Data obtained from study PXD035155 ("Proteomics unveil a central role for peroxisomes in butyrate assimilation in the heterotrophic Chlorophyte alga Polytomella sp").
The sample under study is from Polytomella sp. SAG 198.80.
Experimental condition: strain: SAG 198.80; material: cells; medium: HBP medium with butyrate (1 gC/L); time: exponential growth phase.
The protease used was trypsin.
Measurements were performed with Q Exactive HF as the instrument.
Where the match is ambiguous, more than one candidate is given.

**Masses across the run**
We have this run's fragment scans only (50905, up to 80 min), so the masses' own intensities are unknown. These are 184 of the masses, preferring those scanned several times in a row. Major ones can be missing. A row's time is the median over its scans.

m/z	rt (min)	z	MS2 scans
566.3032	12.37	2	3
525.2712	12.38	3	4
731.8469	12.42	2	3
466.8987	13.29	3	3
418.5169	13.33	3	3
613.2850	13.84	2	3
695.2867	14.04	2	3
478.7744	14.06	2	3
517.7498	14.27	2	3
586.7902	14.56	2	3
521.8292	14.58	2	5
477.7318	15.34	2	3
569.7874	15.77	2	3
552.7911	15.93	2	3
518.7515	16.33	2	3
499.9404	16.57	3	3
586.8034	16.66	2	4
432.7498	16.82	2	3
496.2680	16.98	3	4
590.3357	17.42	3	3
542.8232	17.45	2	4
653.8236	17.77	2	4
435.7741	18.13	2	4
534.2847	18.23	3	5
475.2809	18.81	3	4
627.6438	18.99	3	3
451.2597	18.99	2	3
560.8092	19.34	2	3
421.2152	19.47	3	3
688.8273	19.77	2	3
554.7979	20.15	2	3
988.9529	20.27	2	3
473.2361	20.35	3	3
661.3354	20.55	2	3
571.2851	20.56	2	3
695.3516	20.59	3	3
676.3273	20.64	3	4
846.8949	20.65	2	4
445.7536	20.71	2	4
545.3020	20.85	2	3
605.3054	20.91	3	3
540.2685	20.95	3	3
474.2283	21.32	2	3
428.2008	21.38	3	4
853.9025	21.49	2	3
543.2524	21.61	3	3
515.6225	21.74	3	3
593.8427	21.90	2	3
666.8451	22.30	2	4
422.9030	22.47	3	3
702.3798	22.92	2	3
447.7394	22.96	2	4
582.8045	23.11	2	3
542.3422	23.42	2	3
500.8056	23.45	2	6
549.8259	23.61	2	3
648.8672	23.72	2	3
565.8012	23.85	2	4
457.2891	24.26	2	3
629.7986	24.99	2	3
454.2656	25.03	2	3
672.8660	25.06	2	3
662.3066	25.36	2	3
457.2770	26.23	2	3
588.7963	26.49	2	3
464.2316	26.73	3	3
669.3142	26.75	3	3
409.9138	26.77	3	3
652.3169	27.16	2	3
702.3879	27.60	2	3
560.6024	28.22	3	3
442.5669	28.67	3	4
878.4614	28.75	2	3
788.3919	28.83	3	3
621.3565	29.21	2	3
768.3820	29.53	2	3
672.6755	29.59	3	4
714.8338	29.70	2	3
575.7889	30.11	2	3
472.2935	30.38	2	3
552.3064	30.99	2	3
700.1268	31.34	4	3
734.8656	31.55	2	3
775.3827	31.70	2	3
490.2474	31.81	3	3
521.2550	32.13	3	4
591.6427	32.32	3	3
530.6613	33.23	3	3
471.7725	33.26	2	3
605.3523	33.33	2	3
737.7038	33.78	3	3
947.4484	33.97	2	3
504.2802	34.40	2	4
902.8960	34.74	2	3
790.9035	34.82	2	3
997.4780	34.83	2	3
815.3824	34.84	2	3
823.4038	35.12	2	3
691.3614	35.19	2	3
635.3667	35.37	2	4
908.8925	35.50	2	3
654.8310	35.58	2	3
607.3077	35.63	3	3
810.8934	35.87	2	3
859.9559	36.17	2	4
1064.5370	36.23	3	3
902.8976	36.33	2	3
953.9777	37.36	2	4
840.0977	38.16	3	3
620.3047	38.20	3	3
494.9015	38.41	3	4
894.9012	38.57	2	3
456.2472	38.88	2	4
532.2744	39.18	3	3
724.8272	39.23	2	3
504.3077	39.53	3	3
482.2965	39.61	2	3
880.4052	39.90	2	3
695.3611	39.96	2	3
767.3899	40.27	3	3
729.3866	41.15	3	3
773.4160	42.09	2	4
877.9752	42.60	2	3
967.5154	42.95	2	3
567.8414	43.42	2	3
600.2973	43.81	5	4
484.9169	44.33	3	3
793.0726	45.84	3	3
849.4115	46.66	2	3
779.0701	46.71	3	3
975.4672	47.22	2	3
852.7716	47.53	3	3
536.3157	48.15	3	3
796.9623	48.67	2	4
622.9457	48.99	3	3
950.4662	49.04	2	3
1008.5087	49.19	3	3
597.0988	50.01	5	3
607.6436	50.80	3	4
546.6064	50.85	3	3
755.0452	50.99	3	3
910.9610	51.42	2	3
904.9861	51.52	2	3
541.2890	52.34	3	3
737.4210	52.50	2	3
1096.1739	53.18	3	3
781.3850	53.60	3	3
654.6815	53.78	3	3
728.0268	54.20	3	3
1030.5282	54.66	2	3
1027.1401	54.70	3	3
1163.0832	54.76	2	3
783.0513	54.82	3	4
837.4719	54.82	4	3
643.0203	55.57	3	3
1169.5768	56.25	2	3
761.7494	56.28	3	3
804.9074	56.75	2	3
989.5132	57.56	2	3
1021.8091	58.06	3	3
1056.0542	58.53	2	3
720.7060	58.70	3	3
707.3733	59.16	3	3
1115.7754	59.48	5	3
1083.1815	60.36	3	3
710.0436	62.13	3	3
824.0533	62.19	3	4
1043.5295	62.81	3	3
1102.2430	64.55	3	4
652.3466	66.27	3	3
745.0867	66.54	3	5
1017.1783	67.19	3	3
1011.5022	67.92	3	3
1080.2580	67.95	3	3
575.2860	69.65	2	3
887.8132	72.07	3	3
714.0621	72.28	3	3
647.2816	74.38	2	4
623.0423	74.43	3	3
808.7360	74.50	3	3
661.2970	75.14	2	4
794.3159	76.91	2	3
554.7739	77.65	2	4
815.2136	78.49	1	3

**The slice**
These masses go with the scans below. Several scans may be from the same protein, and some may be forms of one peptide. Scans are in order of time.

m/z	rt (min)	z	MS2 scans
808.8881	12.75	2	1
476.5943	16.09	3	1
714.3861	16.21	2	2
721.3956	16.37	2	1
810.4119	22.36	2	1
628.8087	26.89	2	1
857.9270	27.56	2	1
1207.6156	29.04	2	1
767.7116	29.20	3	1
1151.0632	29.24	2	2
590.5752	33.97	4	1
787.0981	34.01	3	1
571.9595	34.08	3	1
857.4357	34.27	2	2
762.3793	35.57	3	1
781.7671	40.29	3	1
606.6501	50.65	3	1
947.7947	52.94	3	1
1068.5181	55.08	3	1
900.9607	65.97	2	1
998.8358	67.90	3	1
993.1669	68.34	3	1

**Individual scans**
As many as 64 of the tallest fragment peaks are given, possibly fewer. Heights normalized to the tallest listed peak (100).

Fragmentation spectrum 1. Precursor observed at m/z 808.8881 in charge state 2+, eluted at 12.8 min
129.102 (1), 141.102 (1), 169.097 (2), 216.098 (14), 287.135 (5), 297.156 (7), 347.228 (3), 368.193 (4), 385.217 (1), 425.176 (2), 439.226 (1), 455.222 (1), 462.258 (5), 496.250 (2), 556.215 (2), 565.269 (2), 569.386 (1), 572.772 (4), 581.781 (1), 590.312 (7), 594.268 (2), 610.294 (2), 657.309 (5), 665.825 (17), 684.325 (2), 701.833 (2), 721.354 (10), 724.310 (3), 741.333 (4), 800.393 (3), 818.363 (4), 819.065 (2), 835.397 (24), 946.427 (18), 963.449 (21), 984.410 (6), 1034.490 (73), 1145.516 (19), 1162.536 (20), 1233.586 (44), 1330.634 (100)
Fragment ions:
347.228 → y3 +SLK
462.258 → y4 +D
590.312 → y5 +Q
721.354 → y6 +M
835.397 → y7 +N
963.449 → y8 +Q
1034.490 → y9 +A
1162.536 → y10 +Q
581.781 → y10++
1233.586 → y11 +A
1330.634 → y12 +P
665.825 → y12++
216.098 → b2 +SQ
287.135 → b3 +A
455.222 → b5 +PA
129.102 → y1-H2O
818.363 → y7-NH3
946.427 → y8-NH3
1145.516 → y10-NH3
572.772 → y10-H2O++
657.309 → y12-NH3++
565.269 → b6-H2O
141.102 → internal AP-CO
169.097 → internal AP
297.156 → internal QAP
368.193 → internal QAPA
496.250 → internal PAQAQ
610.294 → internal PAQAQN
Plausible peptides:
1. SQAPAQAQNMQDSLK [confident]
Protein: Acetohydroxy-acid reductoisomerase (PPAR00522_LOCUS1196, A0A7S0UNF4, Polytomella parva)

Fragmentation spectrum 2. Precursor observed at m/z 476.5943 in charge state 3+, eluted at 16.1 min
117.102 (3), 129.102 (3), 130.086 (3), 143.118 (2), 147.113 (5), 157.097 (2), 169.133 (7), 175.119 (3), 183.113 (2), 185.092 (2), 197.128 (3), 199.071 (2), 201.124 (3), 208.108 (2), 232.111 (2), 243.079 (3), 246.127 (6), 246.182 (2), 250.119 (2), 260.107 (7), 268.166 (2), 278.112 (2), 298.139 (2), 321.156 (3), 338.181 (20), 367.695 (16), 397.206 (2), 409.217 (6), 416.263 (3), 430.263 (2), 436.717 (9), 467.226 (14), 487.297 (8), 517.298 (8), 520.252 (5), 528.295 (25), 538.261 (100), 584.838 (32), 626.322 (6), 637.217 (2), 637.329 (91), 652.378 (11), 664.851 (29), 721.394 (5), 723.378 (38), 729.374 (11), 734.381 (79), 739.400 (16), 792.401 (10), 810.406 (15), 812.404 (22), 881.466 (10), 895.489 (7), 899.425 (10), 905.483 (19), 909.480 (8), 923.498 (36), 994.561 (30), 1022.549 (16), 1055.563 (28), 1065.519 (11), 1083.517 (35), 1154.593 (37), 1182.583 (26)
Fragment ions:
147.113 → y1 +K
246.182 → y2 +V
430.263 → y4 +PS
517.298 → y5 +S
729.374 → y7 +PD
1055.563 → y10 +GLR
528.295 → y10++
584.838 → y11++ +I
664.851 → y12++ +C[Carbamidomethyl]
260.107 → b2 +VC[Carbamidomethyl]
1182.583 → b11
129.102 → y1-H2O
130.086 → y1-NH3
232.111 → a2
1154.593 → a11
Plausible peptides:
1. VC[Carbamidomethyl]IGLRPDSPSVK [confident]
Protein: Acetohydroxy-acid reductoisomerase (PPAR00522_LOCUS1196, A0A7S0UNF4, Polytomella parva)

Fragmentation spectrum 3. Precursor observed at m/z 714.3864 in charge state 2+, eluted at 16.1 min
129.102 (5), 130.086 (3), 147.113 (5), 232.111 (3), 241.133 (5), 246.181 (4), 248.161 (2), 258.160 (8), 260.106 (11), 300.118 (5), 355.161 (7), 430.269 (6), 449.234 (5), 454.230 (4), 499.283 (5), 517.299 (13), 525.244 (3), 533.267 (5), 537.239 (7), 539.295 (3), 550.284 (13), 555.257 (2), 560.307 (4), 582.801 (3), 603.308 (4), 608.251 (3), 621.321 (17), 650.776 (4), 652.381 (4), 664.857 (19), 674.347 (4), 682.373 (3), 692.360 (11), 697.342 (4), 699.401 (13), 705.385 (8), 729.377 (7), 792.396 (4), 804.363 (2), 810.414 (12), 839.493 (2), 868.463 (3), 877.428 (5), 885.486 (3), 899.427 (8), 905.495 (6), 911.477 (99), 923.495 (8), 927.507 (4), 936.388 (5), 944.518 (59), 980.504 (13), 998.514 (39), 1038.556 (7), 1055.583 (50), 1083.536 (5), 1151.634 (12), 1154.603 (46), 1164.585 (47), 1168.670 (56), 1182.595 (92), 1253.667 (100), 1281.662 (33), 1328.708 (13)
The same neutral mass as scan 2, at another charge and at about the same time. The peaks in common include scan 2's b11, y1, y2, y4, y5, y7, y10 and y12++.
Fragment ions:
147.113 → y1 +K
246.181 → y2 +V
430.269 → y4 +PS
517.299 → y5 +S
729.377 → y7 +PD
885.486 → y8 +R
1055.583 → y10 +GL
1168.670 → y11 +I
1328.708 → y12 +C[Carbamidomethyl]
664.857 → y12++
260.106 → b2 +VC[Carbamidomethyl]
699.401 → b6
911.477 → b8 +PD
998.514 → b9 +S
1182.595 → b11 +PS
1281.662 → b12 +V
129.102 → y1-H2O
130.086 → y1-NH3
499.283 → y5-H2O
868.463 → y8-NH3
1038.556 → y10-NH3
1151.634 → y11-NH3
682.373 → b6-NH3
980.504 → b9-H2O
1164.585 → b11-H2O
582.801 → b11-H2O++
232.111 → a2
1154.603 → a11
1253.667 → a12
705.385 → precursor-H2O++
300.118 → internal PDS
Plausible peptides:
1. VC[Carbamidomethyl]IGLRPDSPSVK [confident]
Protein: Acetohydroxy-acid reductoisomerase (PPAR00522_LOCUS1196, A0A7S0UNF4, Polytomella parva)

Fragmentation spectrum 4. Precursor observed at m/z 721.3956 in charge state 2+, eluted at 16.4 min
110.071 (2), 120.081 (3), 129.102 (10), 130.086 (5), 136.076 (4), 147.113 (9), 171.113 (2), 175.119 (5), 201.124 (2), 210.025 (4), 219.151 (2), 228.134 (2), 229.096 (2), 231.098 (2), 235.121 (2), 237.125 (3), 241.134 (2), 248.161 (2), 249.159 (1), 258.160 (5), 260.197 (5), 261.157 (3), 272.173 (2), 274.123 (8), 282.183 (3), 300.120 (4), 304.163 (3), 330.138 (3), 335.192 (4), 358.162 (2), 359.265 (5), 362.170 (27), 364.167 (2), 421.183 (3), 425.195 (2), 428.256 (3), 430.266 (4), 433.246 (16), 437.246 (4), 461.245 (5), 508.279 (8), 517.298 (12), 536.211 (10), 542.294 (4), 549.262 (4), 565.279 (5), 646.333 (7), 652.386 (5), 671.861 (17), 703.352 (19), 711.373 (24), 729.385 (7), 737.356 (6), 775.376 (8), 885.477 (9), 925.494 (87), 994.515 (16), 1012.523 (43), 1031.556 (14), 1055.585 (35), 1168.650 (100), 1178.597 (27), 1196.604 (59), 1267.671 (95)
Compared with scan 2, the neutral mass is about 14.02 Da heavier. Shared peaks include that scan's y1, y4, y5, y7 and y10. Moved by the same mass, divided by the ion's charge: scan 2's b2 to 274.123, b11 to 1196.604, y12++ to 671.861.
Fragment ions:
147.113 → y1 +K
430.266 → y4 +PSV
517.298 → y5 +S
729.385 → y7 +PD
885.477 → y8 +R
1055.585 → y10 +GL
671.861 → y12++ +C[Propionamide]I
274.123 → b2 +VC[Propionamide]
925.494 → b8
1012.523 → b9 +S
1196.604 → b11 +PS
129.102 → y1-H2O
130.086 → y1-NH3
711.373 → y7-H2O
994.515 → b9-H2O
1178.597 → b11-H2O
171.113 → internal IG
300.120 → internal PDS
Plausible peptides:
1. VC[Propionamide]IGLRPDSPSVK [probable]
Protein: Acetohydroxy-acid reductoisomerase (PPAR00522_LOCUS1196, A0A7S0UNF4, Polytomella parva)

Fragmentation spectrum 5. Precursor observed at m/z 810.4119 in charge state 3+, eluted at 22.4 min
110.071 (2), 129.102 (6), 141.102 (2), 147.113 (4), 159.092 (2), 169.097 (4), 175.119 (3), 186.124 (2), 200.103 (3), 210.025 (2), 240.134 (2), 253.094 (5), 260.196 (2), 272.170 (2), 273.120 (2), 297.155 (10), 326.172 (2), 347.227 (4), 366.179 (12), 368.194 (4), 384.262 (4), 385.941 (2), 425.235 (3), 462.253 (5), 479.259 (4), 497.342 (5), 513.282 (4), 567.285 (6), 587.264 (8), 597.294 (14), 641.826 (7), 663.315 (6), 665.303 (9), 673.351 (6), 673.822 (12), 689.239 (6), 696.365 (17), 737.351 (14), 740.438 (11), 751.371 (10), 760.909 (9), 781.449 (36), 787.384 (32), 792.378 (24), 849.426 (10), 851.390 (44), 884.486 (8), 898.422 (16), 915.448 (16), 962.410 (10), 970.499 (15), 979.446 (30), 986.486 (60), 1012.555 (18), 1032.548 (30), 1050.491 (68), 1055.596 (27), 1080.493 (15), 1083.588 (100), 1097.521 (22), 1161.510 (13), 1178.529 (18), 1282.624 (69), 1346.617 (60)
Fragment ions:
147.113 → y1 +K
260.196 → y2 +L
347.227 → y3 +S
462.253 → y4 +D
737.351 → y6 +M[Oxidation]Q
851.390 → y7 +N
979.446 → y8 +Q
1050.491 → y9 +A
1178.529 → y10 +Q
1346.617 → y12 +PA
673.822 → y12++
384.262 → b4
497.342 → b5 +I
740.438 → b7 +GW
884.486 → b9 +GS
1012.555 → b10 +Q
1083.588 → b11 +A
129.102 → y1-H2O
673.351 → y6-CH4SO
915.448 → y8-CH4SO
962.410 → y8-NH3
986.486 → y9-CH4SO
1161.510 → y10-NH3
1282.624 → y12-CH4SO
665.303 → y12-NH3++
1055.596 → a11
141.102 → internal AP-CO
169.097 → internal AP
200.103 → internal QA
240.134 → internal APA
273.120 → internal GSQ
297.155 → internal QAP
159.092 → immonium W
Plausible peptides:
1. KVGVIGWGSQAPAQAQNM[Oxidation]QDSLK [confident]
Protein: Acetohydroxy-acid reductoisomerase (PPAR00522_LOCUS1196, A0A7S0UNF4, Polytomella parva)

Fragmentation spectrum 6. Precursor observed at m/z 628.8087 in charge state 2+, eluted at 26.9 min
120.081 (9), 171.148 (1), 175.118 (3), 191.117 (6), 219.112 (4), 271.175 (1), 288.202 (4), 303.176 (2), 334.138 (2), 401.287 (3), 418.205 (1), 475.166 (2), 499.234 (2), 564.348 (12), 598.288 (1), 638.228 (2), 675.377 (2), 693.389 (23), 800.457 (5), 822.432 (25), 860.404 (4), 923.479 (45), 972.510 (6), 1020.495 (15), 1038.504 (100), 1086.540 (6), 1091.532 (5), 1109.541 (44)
Fragment ions:
175.118 → y1 +R
288.202 → y2 +I
401.287 → y3 +I
564.348 → y4 +Y
693.389 → y5 +E
822.432 → y6 +E
923.479 → y7 +T
1038.504 → y8 +D
1109.541 → y9 +A
219.112 → b2 +FA
334.138 → b3 +D
271.175 → y2-NH3
675.377 → y5-H2O
1020.495 → y8-H2O
1091.532 → y9-H2O
191.117 → a2
475.166 → internal DTEE
120.081 → immonium F
Plausible peptides:
1. FADTEEYIIR [confident]
Protein: Acetohydroxy-acid reductoisomerase (PPAR00522_LOCUS1196, A0A7S0UNF4, Polytomella parva)

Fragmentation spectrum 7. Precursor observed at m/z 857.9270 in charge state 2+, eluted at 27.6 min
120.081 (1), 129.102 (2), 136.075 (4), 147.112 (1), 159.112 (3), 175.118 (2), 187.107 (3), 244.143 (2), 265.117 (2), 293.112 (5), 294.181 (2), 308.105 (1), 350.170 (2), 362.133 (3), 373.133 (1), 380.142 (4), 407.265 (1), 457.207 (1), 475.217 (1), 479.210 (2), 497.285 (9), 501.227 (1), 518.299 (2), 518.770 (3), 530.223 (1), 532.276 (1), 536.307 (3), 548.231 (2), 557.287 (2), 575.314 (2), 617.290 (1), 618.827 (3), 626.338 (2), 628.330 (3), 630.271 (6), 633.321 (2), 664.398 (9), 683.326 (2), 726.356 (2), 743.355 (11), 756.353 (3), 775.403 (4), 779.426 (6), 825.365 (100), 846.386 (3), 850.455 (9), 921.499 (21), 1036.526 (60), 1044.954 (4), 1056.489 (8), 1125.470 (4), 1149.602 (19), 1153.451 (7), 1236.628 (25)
Fragment ions:
147.112 → y1 +K
294.181 → y2 +F
407.265 → y3 +I
536.307 → y4 +E
664.398 → y5 +K
779.426 → y6 +D
850.455 → y7 +A
921.499 → y8 +A
1036.526 → y9 +N[Deamidated]
518.770 → y9++
1149.602 → y10 +L
575.314 → y10++
1236.628 → y11 +S
618.827 → y11++
187.107 → b2 +SV
350.170 → b3 +Y
479.210 → b4 +E
129.102 → y1-H2O
518.299 → y4-H2O
756.353 → y13-NH3++
548.231 → b5-H2O
159.112 → a2
265.117 → internal YE-CO
293.112 → internal YE
362.133 → internal YES-H2O
373.133 → internal N[Deamidated]AAD
380.142 → internal YES
120.081 → immonium F
136.075 → immonium Y
Plausible peptides:
1. SVYESLN[Deamidated]AADKEIFK [confident]
Protein: Acetohydroxy-acid reductoisomerase (PPAR00522_LOCUS1196, A0A7S0UNF4, Polytomella parva)

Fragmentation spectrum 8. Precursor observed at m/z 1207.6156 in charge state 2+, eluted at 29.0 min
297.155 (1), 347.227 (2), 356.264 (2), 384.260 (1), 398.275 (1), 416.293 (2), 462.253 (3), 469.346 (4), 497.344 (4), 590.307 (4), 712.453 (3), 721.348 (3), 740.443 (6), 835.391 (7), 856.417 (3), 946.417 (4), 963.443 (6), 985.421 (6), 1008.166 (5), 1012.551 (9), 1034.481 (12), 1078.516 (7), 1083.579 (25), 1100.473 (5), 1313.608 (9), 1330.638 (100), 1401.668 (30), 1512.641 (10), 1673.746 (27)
Fragment ions:
347.227 → y3 +SLK
462.253 → y4 +D
590.307 → y5 +Q
721.348 → y6 +M
835.391 → y7 +N
963.443 → y8 +Q
1034.481 → y9 +A
1330.638 → y12 +PAQ
1401.668 → y13 +A
1673.746 → y16 +GSQ
384.260 → b4
497.344 → b5 +I
740.443 → b7 +GW
1012.551 → b10 +GSQ
1083.579 → b11 +A
946.417 → y8-NH3
1313.608 → y12-NH3
356.264 → a4
469.346 → a5
297.155 → internal QAP
Plausible peptides:
1. KVGVIGWGSQAPAQAQNMQDSLK with an M+1 precursor [confident]
Protein: Acetohydroxy-acid reductoisomerase (PPAR00522_LOCUS1196, A0A7S0UNF4, Polytomella parva)

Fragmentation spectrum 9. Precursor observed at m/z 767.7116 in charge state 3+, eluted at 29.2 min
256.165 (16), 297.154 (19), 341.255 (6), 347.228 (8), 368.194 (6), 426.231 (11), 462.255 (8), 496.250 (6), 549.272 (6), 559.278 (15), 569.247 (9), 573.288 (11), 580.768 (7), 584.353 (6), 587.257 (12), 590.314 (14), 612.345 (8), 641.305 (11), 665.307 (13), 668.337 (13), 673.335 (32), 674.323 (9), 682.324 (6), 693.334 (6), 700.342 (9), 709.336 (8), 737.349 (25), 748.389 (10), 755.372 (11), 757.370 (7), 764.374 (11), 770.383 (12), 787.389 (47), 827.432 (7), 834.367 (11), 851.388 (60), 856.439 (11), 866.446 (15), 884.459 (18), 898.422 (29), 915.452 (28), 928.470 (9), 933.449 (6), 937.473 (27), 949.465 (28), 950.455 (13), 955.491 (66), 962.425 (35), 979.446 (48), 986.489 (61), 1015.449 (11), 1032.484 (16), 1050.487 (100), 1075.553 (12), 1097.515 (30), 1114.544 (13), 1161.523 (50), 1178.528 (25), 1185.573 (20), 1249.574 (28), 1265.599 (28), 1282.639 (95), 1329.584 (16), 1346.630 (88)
Compared with scan 5, this peptide measures about 128.10 Da lighter. Shared peaks include scan 5's y3, y4, y6, y7, y8, y9, y10 and y12. Moved by the same mass: scan 5's b4 to 256.165 (b3 here), b7 to 612.345 (b6 here), b10 to 884.459 (b9 here), b11 to 955.491 (b10 here).
Fragment ions:
347.228 → y3 +SLK
462.255 → y4 +D
590.314 → y5 +Q
737.349 → y6 +M[Oxidation]
851.388 → y7 +N
979.446 → y8 +Q
1050.487 → y9 +A
1178.528 → y10 +Q
1249.574 → y11 +A
1346.630 → y12 +P
709.336 → y13++ +A
256.165 → b3 +VGV
612.345 → b6 +IGW
884.459 → b9 +GSQ
955.491 → b10 +A
573.288 → y5-NH3
787.389 → y7-CH4SO
834.367 → y7-NH3
915.452 → y8-CH4SO
962.425 → y8-NH3
986.489 → y9-CH4SO
1032.484 → y9-H2O
1114.544 → y10-CH4SO
1161.523 → y10-NH3
580.768 → y10-H2O++
1185.573 → y11-CH4SO
1282.639 → y12-CH4SO
1329.584 → y12-NH3
665.307 → y12-NH3++
700.342 → y13-H2O++
764.374 → y14-H2O++
866.446 → b9-H2O
937.473 → b10-H2O
584.353 → a6
297.154 → internal QAP
368.194 → internal QAPA
496.250 → internal PAQAQ
Plausible peptides:
1. VGVIGWGSQAPAQAQNM[Oxidation]QDSLK [confident]
Protein: Acetohydroxy-acid reductoisomerase (PPAR00522_LOCUS1196, A0A7S0UNF4, Polytomella parva)

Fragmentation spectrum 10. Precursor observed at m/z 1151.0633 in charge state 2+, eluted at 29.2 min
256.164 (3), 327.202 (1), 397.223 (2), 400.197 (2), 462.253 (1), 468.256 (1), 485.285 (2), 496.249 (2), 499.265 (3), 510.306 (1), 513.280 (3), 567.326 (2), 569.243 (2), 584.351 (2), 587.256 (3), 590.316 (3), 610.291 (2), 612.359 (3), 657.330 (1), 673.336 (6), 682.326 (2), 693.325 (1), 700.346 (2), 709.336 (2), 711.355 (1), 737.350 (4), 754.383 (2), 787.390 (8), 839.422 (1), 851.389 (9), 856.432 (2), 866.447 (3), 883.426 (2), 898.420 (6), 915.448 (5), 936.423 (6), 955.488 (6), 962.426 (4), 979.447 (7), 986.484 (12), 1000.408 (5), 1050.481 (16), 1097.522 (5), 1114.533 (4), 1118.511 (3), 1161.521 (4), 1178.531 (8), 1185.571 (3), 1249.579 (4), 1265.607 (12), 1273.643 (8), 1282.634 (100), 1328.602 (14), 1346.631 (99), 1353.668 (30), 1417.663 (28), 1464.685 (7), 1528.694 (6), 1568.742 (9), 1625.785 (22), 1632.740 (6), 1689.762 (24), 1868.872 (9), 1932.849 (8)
The same neutral mass as scan 9, at another charge and at about the same time. Shared peaks include scan 9's y6, y7, y8, y9, y10, y11, y12 and y13++.
Fragment ions:
462.253 → y4
590.316 → y5 +Q
737.350 → y6 +M[Oxidation]
851.389 → y7 +N
979.447 → y8 +Q
1050.481 → y9 +A
1178.531 → y10 +Q
1249.579 → y11 +A
1346.631 → y12 +P
1417.663 → y13 +A
709.336 → y13++
1632.740 → y15 +SQ
1689.762 → y16 +G
256.164 → b3 +VGV
955.488 → b10
787.390 → y7-CH4SO
915.448 → y8-CH4SO
962.426 → y8-NH3
986.484 → y9-CH4SO
1161.521 → y10-NH3
1185.571 → y11-CH4SO
1282.634 → y12-CH4SO
1353.668 → y13-CH4SO
1528.694 → y14-NH3
1625.785 → y16-CH4SO
1868.872 → y18-CH4SO
866.447 → b9-H2O
327.202 → internal GVIG
496.249 → internal PAQAQ
610.291 → internal PAQAQN
Plausible peptides:
1. VGVIGWGSQAPAQAQNM[Oxidation]QDSLK [confident]
Protein: Acetohydroxy-acid reductoisomerase (PPAR00522_LOCUS1196, A0A7S0UNF4, Polytomella parva)

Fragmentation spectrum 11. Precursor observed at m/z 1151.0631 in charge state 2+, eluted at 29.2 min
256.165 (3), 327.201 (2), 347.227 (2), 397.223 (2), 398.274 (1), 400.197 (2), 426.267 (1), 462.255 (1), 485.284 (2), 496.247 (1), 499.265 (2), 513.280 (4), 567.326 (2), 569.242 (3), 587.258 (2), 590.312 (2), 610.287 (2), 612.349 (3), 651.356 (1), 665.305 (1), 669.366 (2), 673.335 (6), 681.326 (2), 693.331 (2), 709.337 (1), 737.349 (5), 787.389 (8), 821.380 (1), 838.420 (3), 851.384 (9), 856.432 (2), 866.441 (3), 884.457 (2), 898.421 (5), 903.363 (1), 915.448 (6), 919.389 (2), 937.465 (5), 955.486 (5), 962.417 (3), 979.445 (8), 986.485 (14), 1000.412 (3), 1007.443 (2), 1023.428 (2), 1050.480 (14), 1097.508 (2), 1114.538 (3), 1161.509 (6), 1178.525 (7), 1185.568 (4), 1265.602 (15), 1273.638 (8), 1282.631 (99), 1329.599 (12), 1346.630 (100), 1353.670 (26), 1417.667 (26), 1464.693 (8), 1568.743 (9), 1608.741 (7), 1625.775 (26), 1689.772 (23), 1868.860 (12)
Same precursor as scan 10 and at about the same time. Recurring here: scan 10's y7, y8, y9, y10, y12, y13, y13++ and y16.
Fragment ions:
347.227 → y3 +SLK
462.255 → y4 +D
590.312 → y5 +Q
737.349 → y6 +M[Oxidation]
851.384 → y7 +N
979.445 → y8 +Q
1050.480 → y9 +A
1178.525 → y10 +Q
1346.630 → y12 +PA
1417.667 → y13 +A
709.337 → y13++
1689.772 → y16 +GSQ
256.165 → b3 +VGV
426.267 → b5 +IG
612.349 → b6 +W
669.366 → b7 +G
884.457 → b9 +SQ
955.486 → b10 +A
787.389 → y7-CH4SO
915.448 → y8-CH4SO
962.417 → y8-NH3
986.485 → y9-CH4SO
1114.538 → y10-CH4SO
1161.509 → y10-NH3
1282.631 → y12-CH4SO
1329.599 → y12-NH3
665.305 → y12-NH3++
1353.670 → y13-CH4SO
1625.775 → y16-CH4SO
651.356 → b7-H2O
866.441 → b9-H2O
398.274 → a5
327.201 → internal GVIG
496.247 → internal PAQAQ
610.287 → internal PAQAQN
Plausible peptides:
1. VGVIGWGSQAPAQAQNM[Oxidation]QDSLK [confident]
Protein: Acetohydroxy-acid reductoisomerase (PPAR00522_LOCUS1196, A0A7S0UNF4, Polytomella parva)

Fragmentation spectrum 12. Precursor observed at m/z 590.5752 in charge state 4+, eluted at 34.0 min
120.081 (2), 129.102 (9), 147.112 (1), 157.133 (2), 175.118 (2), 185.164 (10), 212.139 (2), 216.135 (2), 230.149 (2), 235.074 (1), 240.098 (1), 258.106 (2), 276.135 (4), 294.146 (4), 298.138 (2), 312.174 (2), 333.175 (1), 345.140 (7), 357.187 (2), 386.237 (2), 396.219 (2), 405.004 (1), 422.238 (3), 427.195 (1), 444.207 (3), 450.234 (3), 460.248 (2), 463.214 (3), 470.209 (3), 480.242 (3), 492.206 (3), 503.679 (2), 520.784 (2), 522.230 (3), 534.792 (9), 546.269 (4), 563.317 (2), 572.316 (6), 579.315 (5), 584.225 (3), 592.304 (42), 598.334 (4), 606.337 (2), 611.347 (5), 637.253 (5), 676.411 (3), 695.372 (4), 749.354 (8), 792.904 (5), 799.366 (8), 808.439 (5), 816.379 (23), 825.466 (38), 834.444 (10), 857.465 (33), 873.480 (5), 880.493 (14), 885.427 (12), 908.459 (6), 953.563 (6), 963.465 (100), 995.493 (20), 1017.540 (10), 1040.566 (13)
Fragment ions:
147.112 → y1 +K
294.146 → y2 +M[Oxidation]
450.234 → y4 +GV
563.317 → y5 +L
676.411 → y6 +L
880.493 → y8 +GF
1017.540 → y9 +H
857.465 → y17++
129.102 → y1-H2O
230.149 → y2-CH4SO
276.135 → y2-H2O
386.237 → y4-CH4SO
825.466 → y17-CH4SO++
534.792 → b11-NH3++
185.164 → a2
120.081 → immonium F
Plausible peptides:
1. VLASM[Oxidation]KPGATLGLSHGFLLGVM[Oxidation]K [probable]
Protein: Acetohydroxy-acid reductoisomerase (PPAR00522_LOCUS1196, A0A7S0UNF4, Polytomella parva)

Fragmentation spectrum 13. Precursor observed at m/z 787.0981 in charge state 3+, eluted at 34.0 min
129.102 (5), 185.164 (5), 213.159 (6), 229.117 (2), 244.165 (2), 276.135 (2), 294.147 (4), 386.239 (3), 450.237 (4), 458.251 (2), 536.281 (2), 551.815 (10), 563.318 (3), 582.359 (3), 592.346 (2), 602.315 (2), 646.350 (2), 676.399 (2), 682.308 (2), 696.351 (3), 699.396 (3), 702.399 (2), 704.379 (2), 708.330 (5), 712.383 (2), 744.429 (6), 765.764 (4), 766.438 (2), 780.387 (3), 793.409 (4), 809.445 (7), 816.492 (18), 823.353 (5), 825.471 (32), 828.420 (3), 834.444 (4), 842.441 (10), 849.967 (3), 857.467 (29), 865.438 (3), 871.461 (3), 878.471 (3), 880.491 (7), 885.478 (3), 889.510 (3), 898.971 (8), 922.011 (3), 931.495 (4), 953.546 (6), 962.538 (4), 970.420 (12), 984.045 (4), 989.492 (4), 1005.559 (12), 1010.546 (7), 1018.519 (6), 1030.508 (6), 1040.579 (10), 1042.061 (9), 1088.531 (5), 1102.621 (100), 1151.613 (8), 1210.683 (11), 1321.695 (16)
The same neutral mass as scan 12, at another charge and at about the same time. The peaks in common include that scan's y2, y4, y5, y6, y8 and y17++.
Fragment ions:
294.147 → y2 +M[Oxidation]K
450.237 → y4 +GV
563.318 → y5 +L
676.399 → y6 +L
880.491 → y8 +GF
857.467 → y17++
213.159 → b2 +VL
646.350 → b6
871.461 → b9 +PGA
842.441 → b17++
898.971 → b18++ +L
984.045 → b20++ +LG
129.102 → y1-H2O
276.135 → y2-H2O
386.239 → y4-CH4SO
816.492 → y8-CH4SO
953.546 → y9-CH4SO
1040.579 → y10-CH4SO
1210.683 → y12-CH4SO
825.471 → y17-CH4SO++
582.359 → b6-CH4SO
185.164 → a2
765.764 → precursor-CH4SO+++
Plausible peptides:
1. VLASM[Oxidation]KPGATLGLSHGFLLGVM[Oxidation]K [probable]
Protein: Acetohydroxy-acid reductoisomerase (PPAR00522_LOCUS1196, A0A7S0UNF4, Polytomella parva)

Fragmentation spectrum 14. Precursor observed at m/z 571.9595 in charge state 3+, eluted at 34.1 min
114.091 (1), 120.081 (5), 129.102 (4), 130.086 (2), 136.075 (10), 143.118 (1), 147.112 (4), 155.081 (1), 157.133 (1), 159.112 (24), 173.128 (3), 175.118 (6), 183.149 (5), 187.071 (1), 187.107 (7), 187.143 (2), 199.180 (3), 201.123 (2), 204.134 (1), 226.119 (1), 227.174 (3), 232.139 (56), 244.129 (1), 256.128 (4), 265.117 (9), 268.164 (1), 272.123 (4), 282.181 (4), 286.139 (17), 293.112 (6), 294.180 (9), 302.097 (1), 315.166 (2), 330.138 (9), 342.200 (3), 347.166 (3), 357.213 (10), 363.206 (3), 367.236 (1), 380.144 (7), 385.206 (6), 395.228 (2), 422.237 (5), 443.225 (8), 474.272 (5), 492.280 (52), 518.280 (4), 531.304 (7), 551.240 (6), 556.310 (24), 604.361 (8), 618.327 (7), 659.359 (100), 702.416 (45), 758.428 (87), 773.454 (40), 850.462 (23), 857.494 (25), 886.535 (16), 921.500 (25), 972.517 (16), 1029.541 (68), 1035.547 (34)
Compared with scan 7, the neutral mass is about 0.98 Da lighter. The peaks in common include scan 7's b2, y1, y2, y7 and y8. Moved by the same mass, divided by the ion's charge: that scan's y9 to 1035.547, y9++ to 518.280, y11++ to 618.327.
Fragment ions:
147.112 → y1 +K
294.180 → y2 +F
204.134 → y3++ +I
850.462 → y7
921.500 → y8 +A
1035.547 → y9 +N
518.280 → y9++
618.327 → y11++ +SL
187.107 → b2 +SV
129.102 → y1-H2O
130.086 → y1-NH3
159.112 → a2
120.081 → immonium F
136.075 → immonium Y
Plausible peptides:
1. SVYESLNAADKEIFK [confident]
Protein: Acetohydroxy-acid reductoisomerase (PPAR00522_LOCUS1196, A0A7S0UNF4, Polytomella parva)

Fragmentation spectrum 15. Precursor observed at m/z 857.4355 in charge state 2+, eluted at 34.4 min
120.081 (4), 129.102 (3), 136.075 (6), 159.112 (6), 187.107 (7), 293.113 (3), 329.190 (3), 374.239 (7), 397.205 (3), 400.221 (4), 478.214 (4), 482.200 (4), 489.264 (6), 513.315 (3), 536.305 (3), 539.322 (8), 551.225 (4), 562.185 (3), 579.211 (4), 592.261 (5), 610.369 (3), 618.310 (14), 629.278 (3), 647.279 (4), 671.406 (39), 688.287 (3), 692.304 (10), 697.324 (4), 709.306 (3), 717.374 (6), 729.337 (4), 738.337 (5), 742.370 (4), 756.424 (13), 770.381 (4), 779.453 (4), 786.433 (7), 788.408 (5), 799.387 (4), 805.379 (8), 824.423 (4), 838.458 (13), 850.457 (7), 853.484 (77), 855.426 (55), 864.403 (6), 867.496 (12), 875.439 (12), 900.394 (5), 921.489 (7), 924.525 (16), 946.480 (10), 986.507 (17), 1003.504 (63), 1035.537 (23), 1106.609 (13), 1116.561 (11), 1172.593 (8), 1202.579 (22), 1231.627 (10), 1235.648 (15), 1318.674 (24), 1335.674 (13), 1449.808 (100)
The same neutral mass as scan 14, in a different charge state and at about the same time. The peaks in common include that scan's b2, y7, y8 and y9.
Fragment ions:
536.305 → y4
850.457 → y7 +ADK
921.489 → y8 +A
1035.537 → y9 +N
1235.648 → y11 +SL
187.107 → b2 +SV
864.403 → b8
129.102 → y1-H2O
159.112 → a2
120.081 → immonium F
136.075 → immonium Y
Plausible peptides:
1. SVYESLNAADKEIFK [probable]
Protein: Acetohydroxy-acid reductoisomerase (PPAR00522_LOCUS1196, A0A7S0UNF4, Polytomella parva)

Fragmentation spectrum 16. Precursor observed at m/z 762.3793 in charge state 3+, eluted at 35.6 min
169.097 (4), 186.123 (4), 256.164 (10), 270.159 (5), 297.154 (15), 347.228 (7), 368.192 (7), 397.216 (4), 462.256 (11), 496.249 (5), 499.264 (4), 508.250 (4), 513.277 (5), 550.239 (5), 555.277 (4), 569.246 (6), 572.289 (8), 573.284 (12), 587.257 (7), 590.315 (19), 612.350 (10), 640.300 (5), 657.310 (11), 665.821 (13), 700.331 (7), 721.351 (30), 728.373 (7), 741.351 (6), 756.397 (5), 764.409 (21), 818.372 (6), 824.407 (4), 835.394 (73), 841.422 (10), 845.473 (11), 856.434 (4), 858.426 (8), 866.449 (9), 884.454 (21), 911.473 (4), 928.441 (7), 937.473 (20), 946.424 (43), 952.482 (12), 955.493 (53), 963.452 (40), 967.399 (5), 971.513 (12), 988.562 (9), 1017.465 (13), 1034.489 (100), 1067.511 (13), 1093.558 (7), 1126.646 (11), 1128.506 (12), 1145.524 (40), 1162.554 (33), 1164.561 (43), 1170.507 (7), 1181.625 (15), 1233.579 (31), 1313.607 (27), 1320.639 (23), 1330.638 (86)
Compared with scan 11, the neutral mass is about 16.00 Da lighter. The peaks in common include that scan's b3, b6, b9, b10, y3, y4 and y5. Moved by the same mass: scan 11's y6 to 721.351, y7 to 835.394, y8 to 963.452, y9 to 1034.489, y10 to 1162.554.
Fragment ions:
347.228 → y3 +SLK
462.256 → y4 +D
590.315 → y5 +Q
721.351 → y6 +M
835.394 → y7 +N
963.452 → y8 +Q
1034.489 → y9 +A
1162.554 → y10 +Q
1233.579 → y11 +A
1330.638 → y12 +P
665.821 → y12++
256.164 → b3 +VGV
612.350 → b6 +IGW
756.397 → b8 +GS
884.454 → b9 +Q
955.493 → b10 +A
573.284 → y5-NH3
818.372 → y7-NH3
946.424 → y8-NH3
1017.465 → y9-NH3
1145.524 → y10-NH3
1313.607 → y12-NH3
657.310 → y12-NH3++
866.449 → b9-H2O
937.473 → b10-H2O
169.097 → internal AP
297.154 → internal QAP
368.192 → internal QAPA
496.249 → internal PAQAQ
Plausible peptides:
1. VGVIGWGSQAPAQAQNMQDSLK [confident]
Protein: Acetohydroxy-acid reductoisomerase (PPAR00522_LOCUS1196, A0A7S0UNF4, Polytomella parva)

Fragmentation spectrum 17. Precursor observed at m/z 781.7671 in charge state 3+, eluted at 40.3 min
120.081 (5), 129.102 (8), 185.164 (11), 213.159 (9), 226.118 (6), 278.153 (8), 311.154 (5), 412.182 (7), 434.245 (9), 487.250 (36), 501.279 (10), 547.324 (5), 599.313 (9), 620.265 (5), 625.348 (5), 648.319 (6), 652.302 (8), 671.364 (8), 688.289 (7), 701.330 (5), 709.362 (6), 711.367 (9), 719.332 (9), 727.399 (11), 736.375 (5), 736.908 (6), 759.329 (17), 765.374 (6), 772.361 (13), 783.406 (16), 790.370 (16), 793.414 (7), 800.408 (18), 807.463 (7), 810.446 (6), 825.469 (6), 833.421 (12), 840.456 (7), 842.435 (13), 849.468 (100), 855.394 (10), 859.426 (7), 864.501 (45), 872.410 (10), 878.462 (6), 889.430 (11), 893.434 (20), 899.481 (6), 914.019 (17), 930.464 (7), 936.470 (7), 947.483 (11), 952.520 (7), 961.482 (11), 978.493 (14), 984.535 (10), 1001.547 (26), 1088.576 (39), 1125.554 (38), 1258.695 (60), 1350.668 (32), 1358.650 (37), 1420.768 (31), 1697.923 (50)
Against scan 12, the neutral mass is about 15.99 Da lighter. Shifted by that mass: that scan's y2 to 278.153, y4 to 434.245, y5 to 547.324, y8 to 864.501, y9 to 1001.547.
Fragment ions:
278.153 → y2 +MK
434.245 → y4 +GV
547.324 → y5 +L
807.463 → y7 +FL
864.501 → y8 +G
1001.547 → y9 +H
501.279 → y9++
1088.576 → y10 +S
1258.695 → y12 +GL
736.908 → y14++ +TL
1697.923 → y17 +PGA
849.468 → y17++
213.159 → b2 +VL
842.435 → b17++
129.102 → y1-H2O
984.535 → y9-NH3
840.456 → y17-H2O++
783.406 → b8-NH3
833.421 → b17-H2O++
185.164 → a2
226.118 → internal PGA
120.081 → immonium F
Plausible peptides:
1. VLASM[Oxidation]KPGATLGLSHGFLLGVMK [confident]
Protein: Acetohydroxy-acid reductoisomerase (PPAR00522_LOCUS1196, A0A7S0UNF4, Polytomella parva)

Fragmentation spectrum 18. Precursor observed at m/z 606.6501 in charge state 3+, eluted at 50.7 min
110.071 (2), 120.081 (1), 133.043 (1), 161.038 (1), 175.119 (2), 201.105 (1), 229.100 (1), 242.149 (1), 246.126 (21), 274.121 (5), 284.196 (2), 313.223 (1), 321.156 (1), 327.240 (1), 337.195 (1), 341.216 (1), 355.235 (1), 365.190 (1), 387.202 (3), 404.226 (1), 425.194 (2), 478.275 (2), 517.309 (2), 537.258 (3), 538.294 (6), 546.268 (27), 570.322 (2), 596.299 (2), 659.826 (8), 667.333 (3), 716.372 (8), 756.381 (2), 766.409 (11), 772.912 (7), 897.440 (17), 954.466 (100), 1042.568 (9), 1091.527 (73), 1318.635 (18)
Fragment ions:
175.119 → y1 +R
538.294 → y4 +SLY
667.333 → y5 +E
766.409 → y6 +V
897.440 → y7 +M
954.466 → y8 +G
1091.527 → y9 +H
546.268 → y9++
1318.635 → y12 +GAV
659.826 → y12++
716.372 → y13++ +L
772.912 → y14++ +L
274.121 → b2 +C[Carbamidomethyl]I
387.202 → b3 +L
321.156 → y2-NH3
537.258 → y9-H2O++
133.043 → a1
246.126 → a2
242.149 → internal LGA
284.196 → internal LLG
341.216 → internal LGAV
355.235 → internal LLGA
365.190 → internal GAVH
425.194 → internal VHGM
110.071 → immonium H
Plausible peptides:
1. C[Carbamidomethyl]ILLGAVHGMVESLYR [confident]
Protein: Acetohydroxy-acid reductoisomerase (PPAR00522_LOCUS1196, A0A7S0UNF4, Polytomella parva)

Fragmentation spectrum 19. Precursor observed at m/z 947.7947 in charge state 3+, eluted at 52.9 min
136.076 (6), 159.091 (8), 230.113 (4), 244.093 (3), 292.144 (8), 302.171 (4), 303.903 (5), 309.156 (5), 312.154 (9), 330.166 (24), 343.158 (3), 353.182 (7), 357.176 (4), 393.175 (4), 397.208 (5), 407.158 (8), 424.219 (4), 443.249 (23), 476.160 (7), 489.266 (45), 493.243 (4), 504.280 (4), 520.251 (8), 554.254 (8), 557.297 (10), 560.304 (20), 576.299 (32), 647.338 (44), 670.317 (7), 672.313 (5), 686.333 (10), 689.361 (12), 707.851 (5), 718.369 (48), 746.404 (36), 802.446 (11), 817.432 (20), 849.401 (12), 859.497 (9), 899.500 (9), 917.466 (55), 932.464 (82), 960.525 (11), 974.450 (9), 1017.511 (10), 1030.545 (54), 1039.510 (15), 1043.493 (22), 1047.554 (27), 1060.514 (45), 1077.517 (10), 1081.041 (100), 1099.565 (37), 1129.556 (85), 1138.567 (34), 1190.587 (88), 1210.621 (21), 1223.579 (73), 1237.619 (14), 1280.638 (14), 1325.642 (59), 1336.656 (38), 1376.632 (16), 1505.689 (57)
Fragment ions:
560.304 → y5
647.338 → y6 +S
718.369 → y7 +A
817.432 → y8 +V
932.464 → y9 +D
1060.514 → y10 +Q
1223.579 → y11 +Y
1336.656 → y12 +I
230.113 → b3 +SAA
393.175 → b4 +Y
689.361 → b7 +KPA
802.446 → b8 +L
917.466 → b9 +D
1030.545 → b10 +I
1190.587 → b11 +C[Carbamidomethyl]
1505.689 → b13 +WE
1043.493 → y10-NH3
244.093 → internal QD
343.158 → internal QDV
357.176 → internal NEI
397.208 → internal PALD
476.160 → internal C[Carbamidomethyl]WE
670.317 → internal PALDIC[Carbamidomethyl]
136.076 → immonium Y
159.091 → immonium W
Plausible peptides:
1. SAAYKPALDIC[Carbamidomethyl]WEIYQDVASGNEIK [confident]
Protein: Acetohydroxy-acid reductoisomerase (PPAR00522_LOCUS1196, A0A7S0UNF4, Polytomella parva)

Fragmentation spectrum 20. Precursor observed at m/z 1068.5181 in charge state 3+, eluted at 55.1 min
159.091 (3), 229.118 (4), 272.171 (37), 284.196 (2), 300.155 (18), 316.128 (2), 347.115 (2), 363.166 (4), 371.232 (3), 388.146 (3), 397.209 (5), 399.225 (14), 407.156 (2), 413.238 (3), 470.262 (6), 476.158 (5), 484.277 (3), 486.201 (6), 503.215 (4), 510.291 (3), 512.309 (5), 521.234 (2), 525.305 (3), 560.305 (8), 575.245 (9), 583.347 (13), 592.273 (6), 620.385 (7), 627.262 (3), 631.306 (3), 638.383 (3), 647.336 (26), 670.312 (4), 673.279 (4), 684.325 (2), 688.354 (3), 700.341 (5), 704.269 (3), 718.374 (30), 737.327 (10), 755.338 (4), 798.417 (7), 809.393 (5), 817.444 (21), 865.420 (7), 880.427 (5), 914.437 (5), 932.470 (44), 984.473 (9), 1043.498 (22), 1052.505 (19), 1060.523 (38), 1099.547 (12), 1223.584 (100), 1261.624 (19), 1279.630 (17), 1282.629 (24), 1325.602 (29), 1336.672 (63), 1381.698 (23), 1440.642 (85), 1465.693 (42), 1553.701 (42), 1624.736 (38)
Compared with scan 19, the neutral mass is about 362.17 Da heavier. Recurring here: scan 19's y5, y6, y7, y8, y9, y10, y11 and y12. Moved by the same mass: that scan's b3 to 592.273 (b6 here), b4 to 755.338 (b7 here), b9 to 1279.630 (b12 here).
Fragment ions:
560.305 → y5
647.336 → y6 +S
718.374 → y7 +A
817.444 → y8 +V
932.470 → y9 +D
1060.523 → y10 +Q
1223.584 → y11 +Y
1336.672 → y12 +I
1465.693 → y13 +E
363.166 → b3 +QAY
521.234 → b5 +SA
592.273 → b6 +A
755.338 → b7 +Y
1279.630 → b12
371.232 → y3-H2O
1043.498 → y10-NH3
503.215 → b5-H2O
575.245 → b6-NH3
737.327 → b7-H2O
865.420 → b8-H2O
1261.624 → b12-H2O
631.306 → b12-H2O++
688.354 → b13-NH3++
229.118 → internal LD
300.155 → internal ALD
316.128 → internal WE
347.115 → internal C[Carbamidomethyl]W
388.146 → internal SGNE
397.209 → internal PALD
407.156 → internal YQD
413.238 → internal ALDI
476.158 → internal C[Carbamidomethyl]WE
510.291 → internal PALDI
159.091 → immonium W
Plausible peptides:
1. QAYSAAYKPALDIC[Carbamidomethyl]WEIYQDVASGNEIK [confident]
Protein: Acetohydroxy-acid reductoisomerase (PPAR00522_LOCUS1196, A0A7S0UNF4, Polytomella parva)

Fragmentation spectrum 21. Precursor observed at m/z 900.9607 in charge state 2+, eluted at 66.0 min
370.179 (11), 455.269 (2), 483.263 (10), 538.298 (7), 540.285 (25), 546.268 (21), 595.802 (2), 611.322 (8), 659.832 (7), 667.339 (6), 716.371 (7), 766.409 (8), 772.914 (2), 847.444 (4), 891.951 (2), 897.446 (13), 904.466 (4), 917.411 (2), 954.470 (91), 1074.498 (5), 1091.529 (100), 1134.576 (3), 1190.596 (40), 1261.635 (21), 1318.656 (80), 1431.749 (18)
Against scan 18, this peptide measures about 17.02 Da lighter. Shared peaks include that scan's y7, y8, y9, y9++, y12, y12++, y13++ and y14++. Moved by the same mass: scan 18's b3 to 370.179.
Fragment ions:
538.298 → y4
667.339 → y5 +E
766.409 → y6 +V
897.446 → y7 +M
954.470 → y8 +G
1091.529 → y9 +H
546.268 → y9++
1190.596 → y10 +V
595.802 → y10++
1261.635 → y11 +A
1318.656 → y12 +G
659.832 → y12++
1431.749 → y13 +L
716.371 → y13++
772.914 → y14++ +L
370.179 → b3 +C[Pyro-carbamidomethyl]IL
483.263 → b4 +L
540.285 → b5 +G
611.322 → b6 +A
847.444 → b8 +VH
904.466 → b9 +G
1134.576 → b11 +MV
1074.498 → y9-NH3
455.269 → a4
891.951 → precursor-H2O++
Plausible peptides:
1. C[Pyro-carbamidomethyl]ILLGAVHGMVESLYR [likely]
Protein: Acetohydroxy-acid reductoisomerase (PPAR00522_LOCUS1196, A0A7S0UNF4, Polytomella parva), if the peptide is right

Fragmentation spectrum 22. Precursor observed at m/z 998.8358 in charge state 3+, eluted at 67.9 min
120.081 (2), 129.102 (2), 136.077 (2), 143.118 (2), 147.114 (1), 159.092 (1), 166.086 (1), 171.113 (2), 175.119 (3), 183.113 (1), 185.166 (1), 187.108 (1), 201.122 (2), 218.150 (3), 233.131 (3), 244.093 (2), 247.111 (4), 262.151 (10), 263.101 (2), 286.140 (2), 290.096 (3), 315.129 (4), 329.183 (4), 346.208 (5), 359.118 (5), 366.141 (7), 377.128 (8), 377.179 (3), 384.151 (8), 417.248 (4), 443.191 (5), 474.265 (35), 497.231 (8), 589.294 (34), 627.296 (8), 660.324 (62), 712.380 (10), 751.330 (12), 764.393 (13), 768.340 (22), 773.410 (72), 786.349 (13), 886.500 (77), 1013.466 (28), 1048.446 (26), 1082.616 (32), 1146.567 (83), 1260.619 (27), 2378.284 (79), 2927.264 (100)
Fragment ions:
147.114 → y1 +K
218.150 → y2 +A
346.208 → y3 +Q
417.248 → y4 +A
474.265 → y5 +G
589.294 → y6 +D
660.324 → y7 +A
773.410 → y8 +I
886.500 → y9 +L
244.093 → b2 +EN
786.349 → b8
1048.446 → b10 +FD
1260.619 → b12 +VI
129.102 → y1-H2O
201.122 → y2-NH3
329.183 → y3-NH3
286.140 → y6-H2O++
1082.616 → y11-CH4SO
384.151 → b4-H2O
497.231 → b5-H2O
768.340 → b8-H2O
143.118 → internal LG-CO
171.113 → internal LG
247.111 → internal VM[Oxidation]
263.101 → internal FD
290.096 → internal SSD
315.129 → internal ADGA
377.128 → internal SSSD
120.081 → immonium F
Plausible peptides:
1. ENGTLGDVFDVISSSDLVM[Oxidation]LLIADGAQAK [probable]
Protein: Acetohydroxy-acid reductoisomerase (PPAR00522_LOCUS1196, A0A7S0UNF4, Polytomella parva)

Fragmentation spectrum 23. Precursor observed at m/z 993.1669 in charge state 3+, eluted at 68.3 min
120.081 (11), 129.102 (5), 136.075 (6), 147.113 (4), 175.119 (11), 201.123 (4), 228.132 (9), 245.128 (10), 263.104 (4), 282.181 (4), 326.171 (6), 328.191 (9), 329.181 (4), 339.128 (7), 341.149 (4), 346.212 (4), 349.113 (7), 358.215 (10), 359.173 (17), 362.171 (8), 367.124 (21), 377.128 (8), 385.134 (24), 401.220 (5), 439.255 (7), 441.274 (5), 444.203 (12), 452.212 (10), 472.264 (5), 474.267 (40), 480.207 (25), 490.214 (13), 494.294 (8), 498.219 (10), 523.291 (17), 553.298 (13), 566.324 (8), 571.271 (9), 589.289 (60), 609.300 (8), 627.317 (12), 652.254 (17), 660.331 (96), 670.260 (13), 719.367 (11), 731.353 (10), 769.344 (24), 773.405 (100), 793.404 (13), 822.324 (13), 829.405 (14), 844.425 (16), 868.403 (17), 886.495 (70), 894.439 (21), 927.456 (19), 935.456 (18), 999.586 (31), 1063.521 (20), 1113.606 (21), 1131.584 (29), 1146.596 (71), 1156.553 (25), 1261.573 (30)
Fragment ions:
147.113 → y1 +K
346.212 → y3 +QA
474.267 → y5 +GA
589.289 → y6 +D
660.331 → y7 +A
773.405 → y8 +I
886.495 → y9 +L
999.586 → y10 +L
1146.596 → y11 +M[Oxidation]
385.134 → b4
498.219 → b5 +L
670.260 → b7 +GD
769.344 → b8 +V
129.102 → y1-H2O
201.123 → y2-NH3
329.181 → y3-NH3
367.124 → b4-H2O
480.207 → b5-H2O
652.254 → b7-H2O
263.104 → internal FD
362.171 → internal DVF
377.128 → internal SSSD
120.081 → immonium F
Plausible peptides:
1. EN[Ammonia-loss]GTLGDVFDVISSSDLVM[Oxidation]LLIADGAQAK [unlikely]
Protein: Acetohydroxy-acid reductoisomerase (PPAR00522_LOCUS1196, A0A7S0UNF4, Polytomella parva), if the peptide is right

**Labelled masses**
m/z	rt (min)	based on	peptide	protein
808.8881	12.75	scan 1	SQAPAQAQNMQDSLK	Acetohydroxy-acid reductoisomerase (A0A7S0UNF4)
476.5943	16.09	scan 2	VC[Carbamidomethyl]IGLRPDSPSVK	Acetohydroxy-acid reductoisomerase (A0A7S0UNF4)
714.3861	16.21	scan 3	VC[Carbamidomethyl]IGLRPDSPSVK	Acetohydroxy-acid reductoisomerase (A0A7S0UNF4)
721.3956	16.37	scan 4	VC[Propionamide]IGLRPDSPSVK	Acetohydroxy-acid reductoisomerase (A0A7S0UNF4)
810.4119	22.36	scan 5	KVGVIGWGSQAPAQAQNM[Oxidation]QDSLK	Acetohydroxy-acid reductoisomerase (A0A7S0UNF4)
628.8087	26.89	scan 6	FADTEEYIIR	Acetohydroxy-acid reductoisomerase (A0A7S0UNF4)
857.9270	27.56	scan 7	SVYESLN[Deamidated]AADKEIFK	Acetohydroxy-acid reductoisomerase (A0A7S0UNF4)
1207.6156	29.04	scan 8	KVGVIGWGSQAPAQAQNMQDSLK with an M+1 precursor	Acetohydroxy-acid reductoisomerase (A0A7S0UNF4)
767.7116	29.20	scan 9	VGVIGWGSQAPAQAQNM[Oxidation]QDSLK	Acetohydroxy-acid reductoisomerase (A0A7S0UNF4)
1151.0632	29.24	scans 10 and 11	VGVIGWGSQAPAQAQNM[Oxidation]QDSLK	Acetohydroxy-acid reductoisomerase (A0A7S0UNF4)
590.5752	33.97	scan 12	VLASM[Oxidation]KPGATLGLSHGFLLGVM[Oxidation]K	Acetohydroxy-acid reductoisomerase (A0A7S0UNF4)
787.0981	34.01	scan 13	VLASM[Oxidation]KPGATLGLSHGFLLGVM[Oxidation]K	Acetohydroxy-acid reductoisomerase (A0A7S0UNF4)
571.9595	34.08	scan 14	SVYESLNAADKEIFK	Acetohydroxy-acid reductoisomerase (A0A7S0UNF4)
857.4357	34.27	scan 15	SVYESLNAADKEIFK	Acetohydroxy-acid reductoisomerase (A0A7S0UNF4)
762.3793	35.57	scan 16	VGVIGWGSQAPAQAQNMQDSLK	Acetohydroxy-acid reductoisomerase (A0A7S0UNF4)
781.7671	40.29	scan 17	VLASM[Oxidation]KPGATLGLSHGFLLGVMK	Acetohydroxy-acid reductoisomerase (A0A7S0UNF4)
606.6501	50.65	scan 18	C[Carbamidomethyl]ILLGAVHGMVESLYR	Acetohydroxy-acid reductoisomerase (A0A7S0UNF4)
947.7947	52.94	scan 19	SAAYKPALDIC[Carbamidomethyl]WEIYQDVASGNEIK	Acetohydroxy-acid reductoisomerase (A0A7S0UNF4)
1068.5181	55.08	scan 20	QAYSAAYKPALDIC[Carbamidomethyl]WEIYQDVASGNEIK	Acetohydroxy-acid reductoisomerase (A0A7S0UNF4)
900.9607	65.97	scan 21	C[Pyro-carbamidomethyl]ILLGAVHGMVESLYR (uncertain)	Acetohydroxy-acid reductoisomerase (A0A7S0UNF4), if the peptide is right
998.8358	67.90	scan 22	ENGTLGDVFDVISSSDLVM[Oxidation]LLIADGAQAK	Acetohydroxy-acid reductoisomerase (A0A7S0UNF4)
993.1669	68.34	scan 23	EN[Ammonia-loss]GTLGDVFDVISSSDLVM[Oxidation]LLIADGAQAK (only a guess)	Acetohydroxy-acid reductoisomerase (A0A7S0UNF4), if the peptide is right

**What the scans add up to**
- Scans 1, 2, 3, 4, 5, 6, 7, 8, 9, 10, 11, 12, 13, 14, 15, 16, 17, 18, 19, 20 and 22: 11 peptides of Acetohydroxy-acid reductoisomerase (PPAR00522_LOCUS1196, A0A7S0UNF4, Polytomella parva). These scans cover residues 63-72, 90-112, 120-132, 142-170, 175-197, 284-299 and 334-376 of its 560 residues. Scans 21 and 23 may belong here too.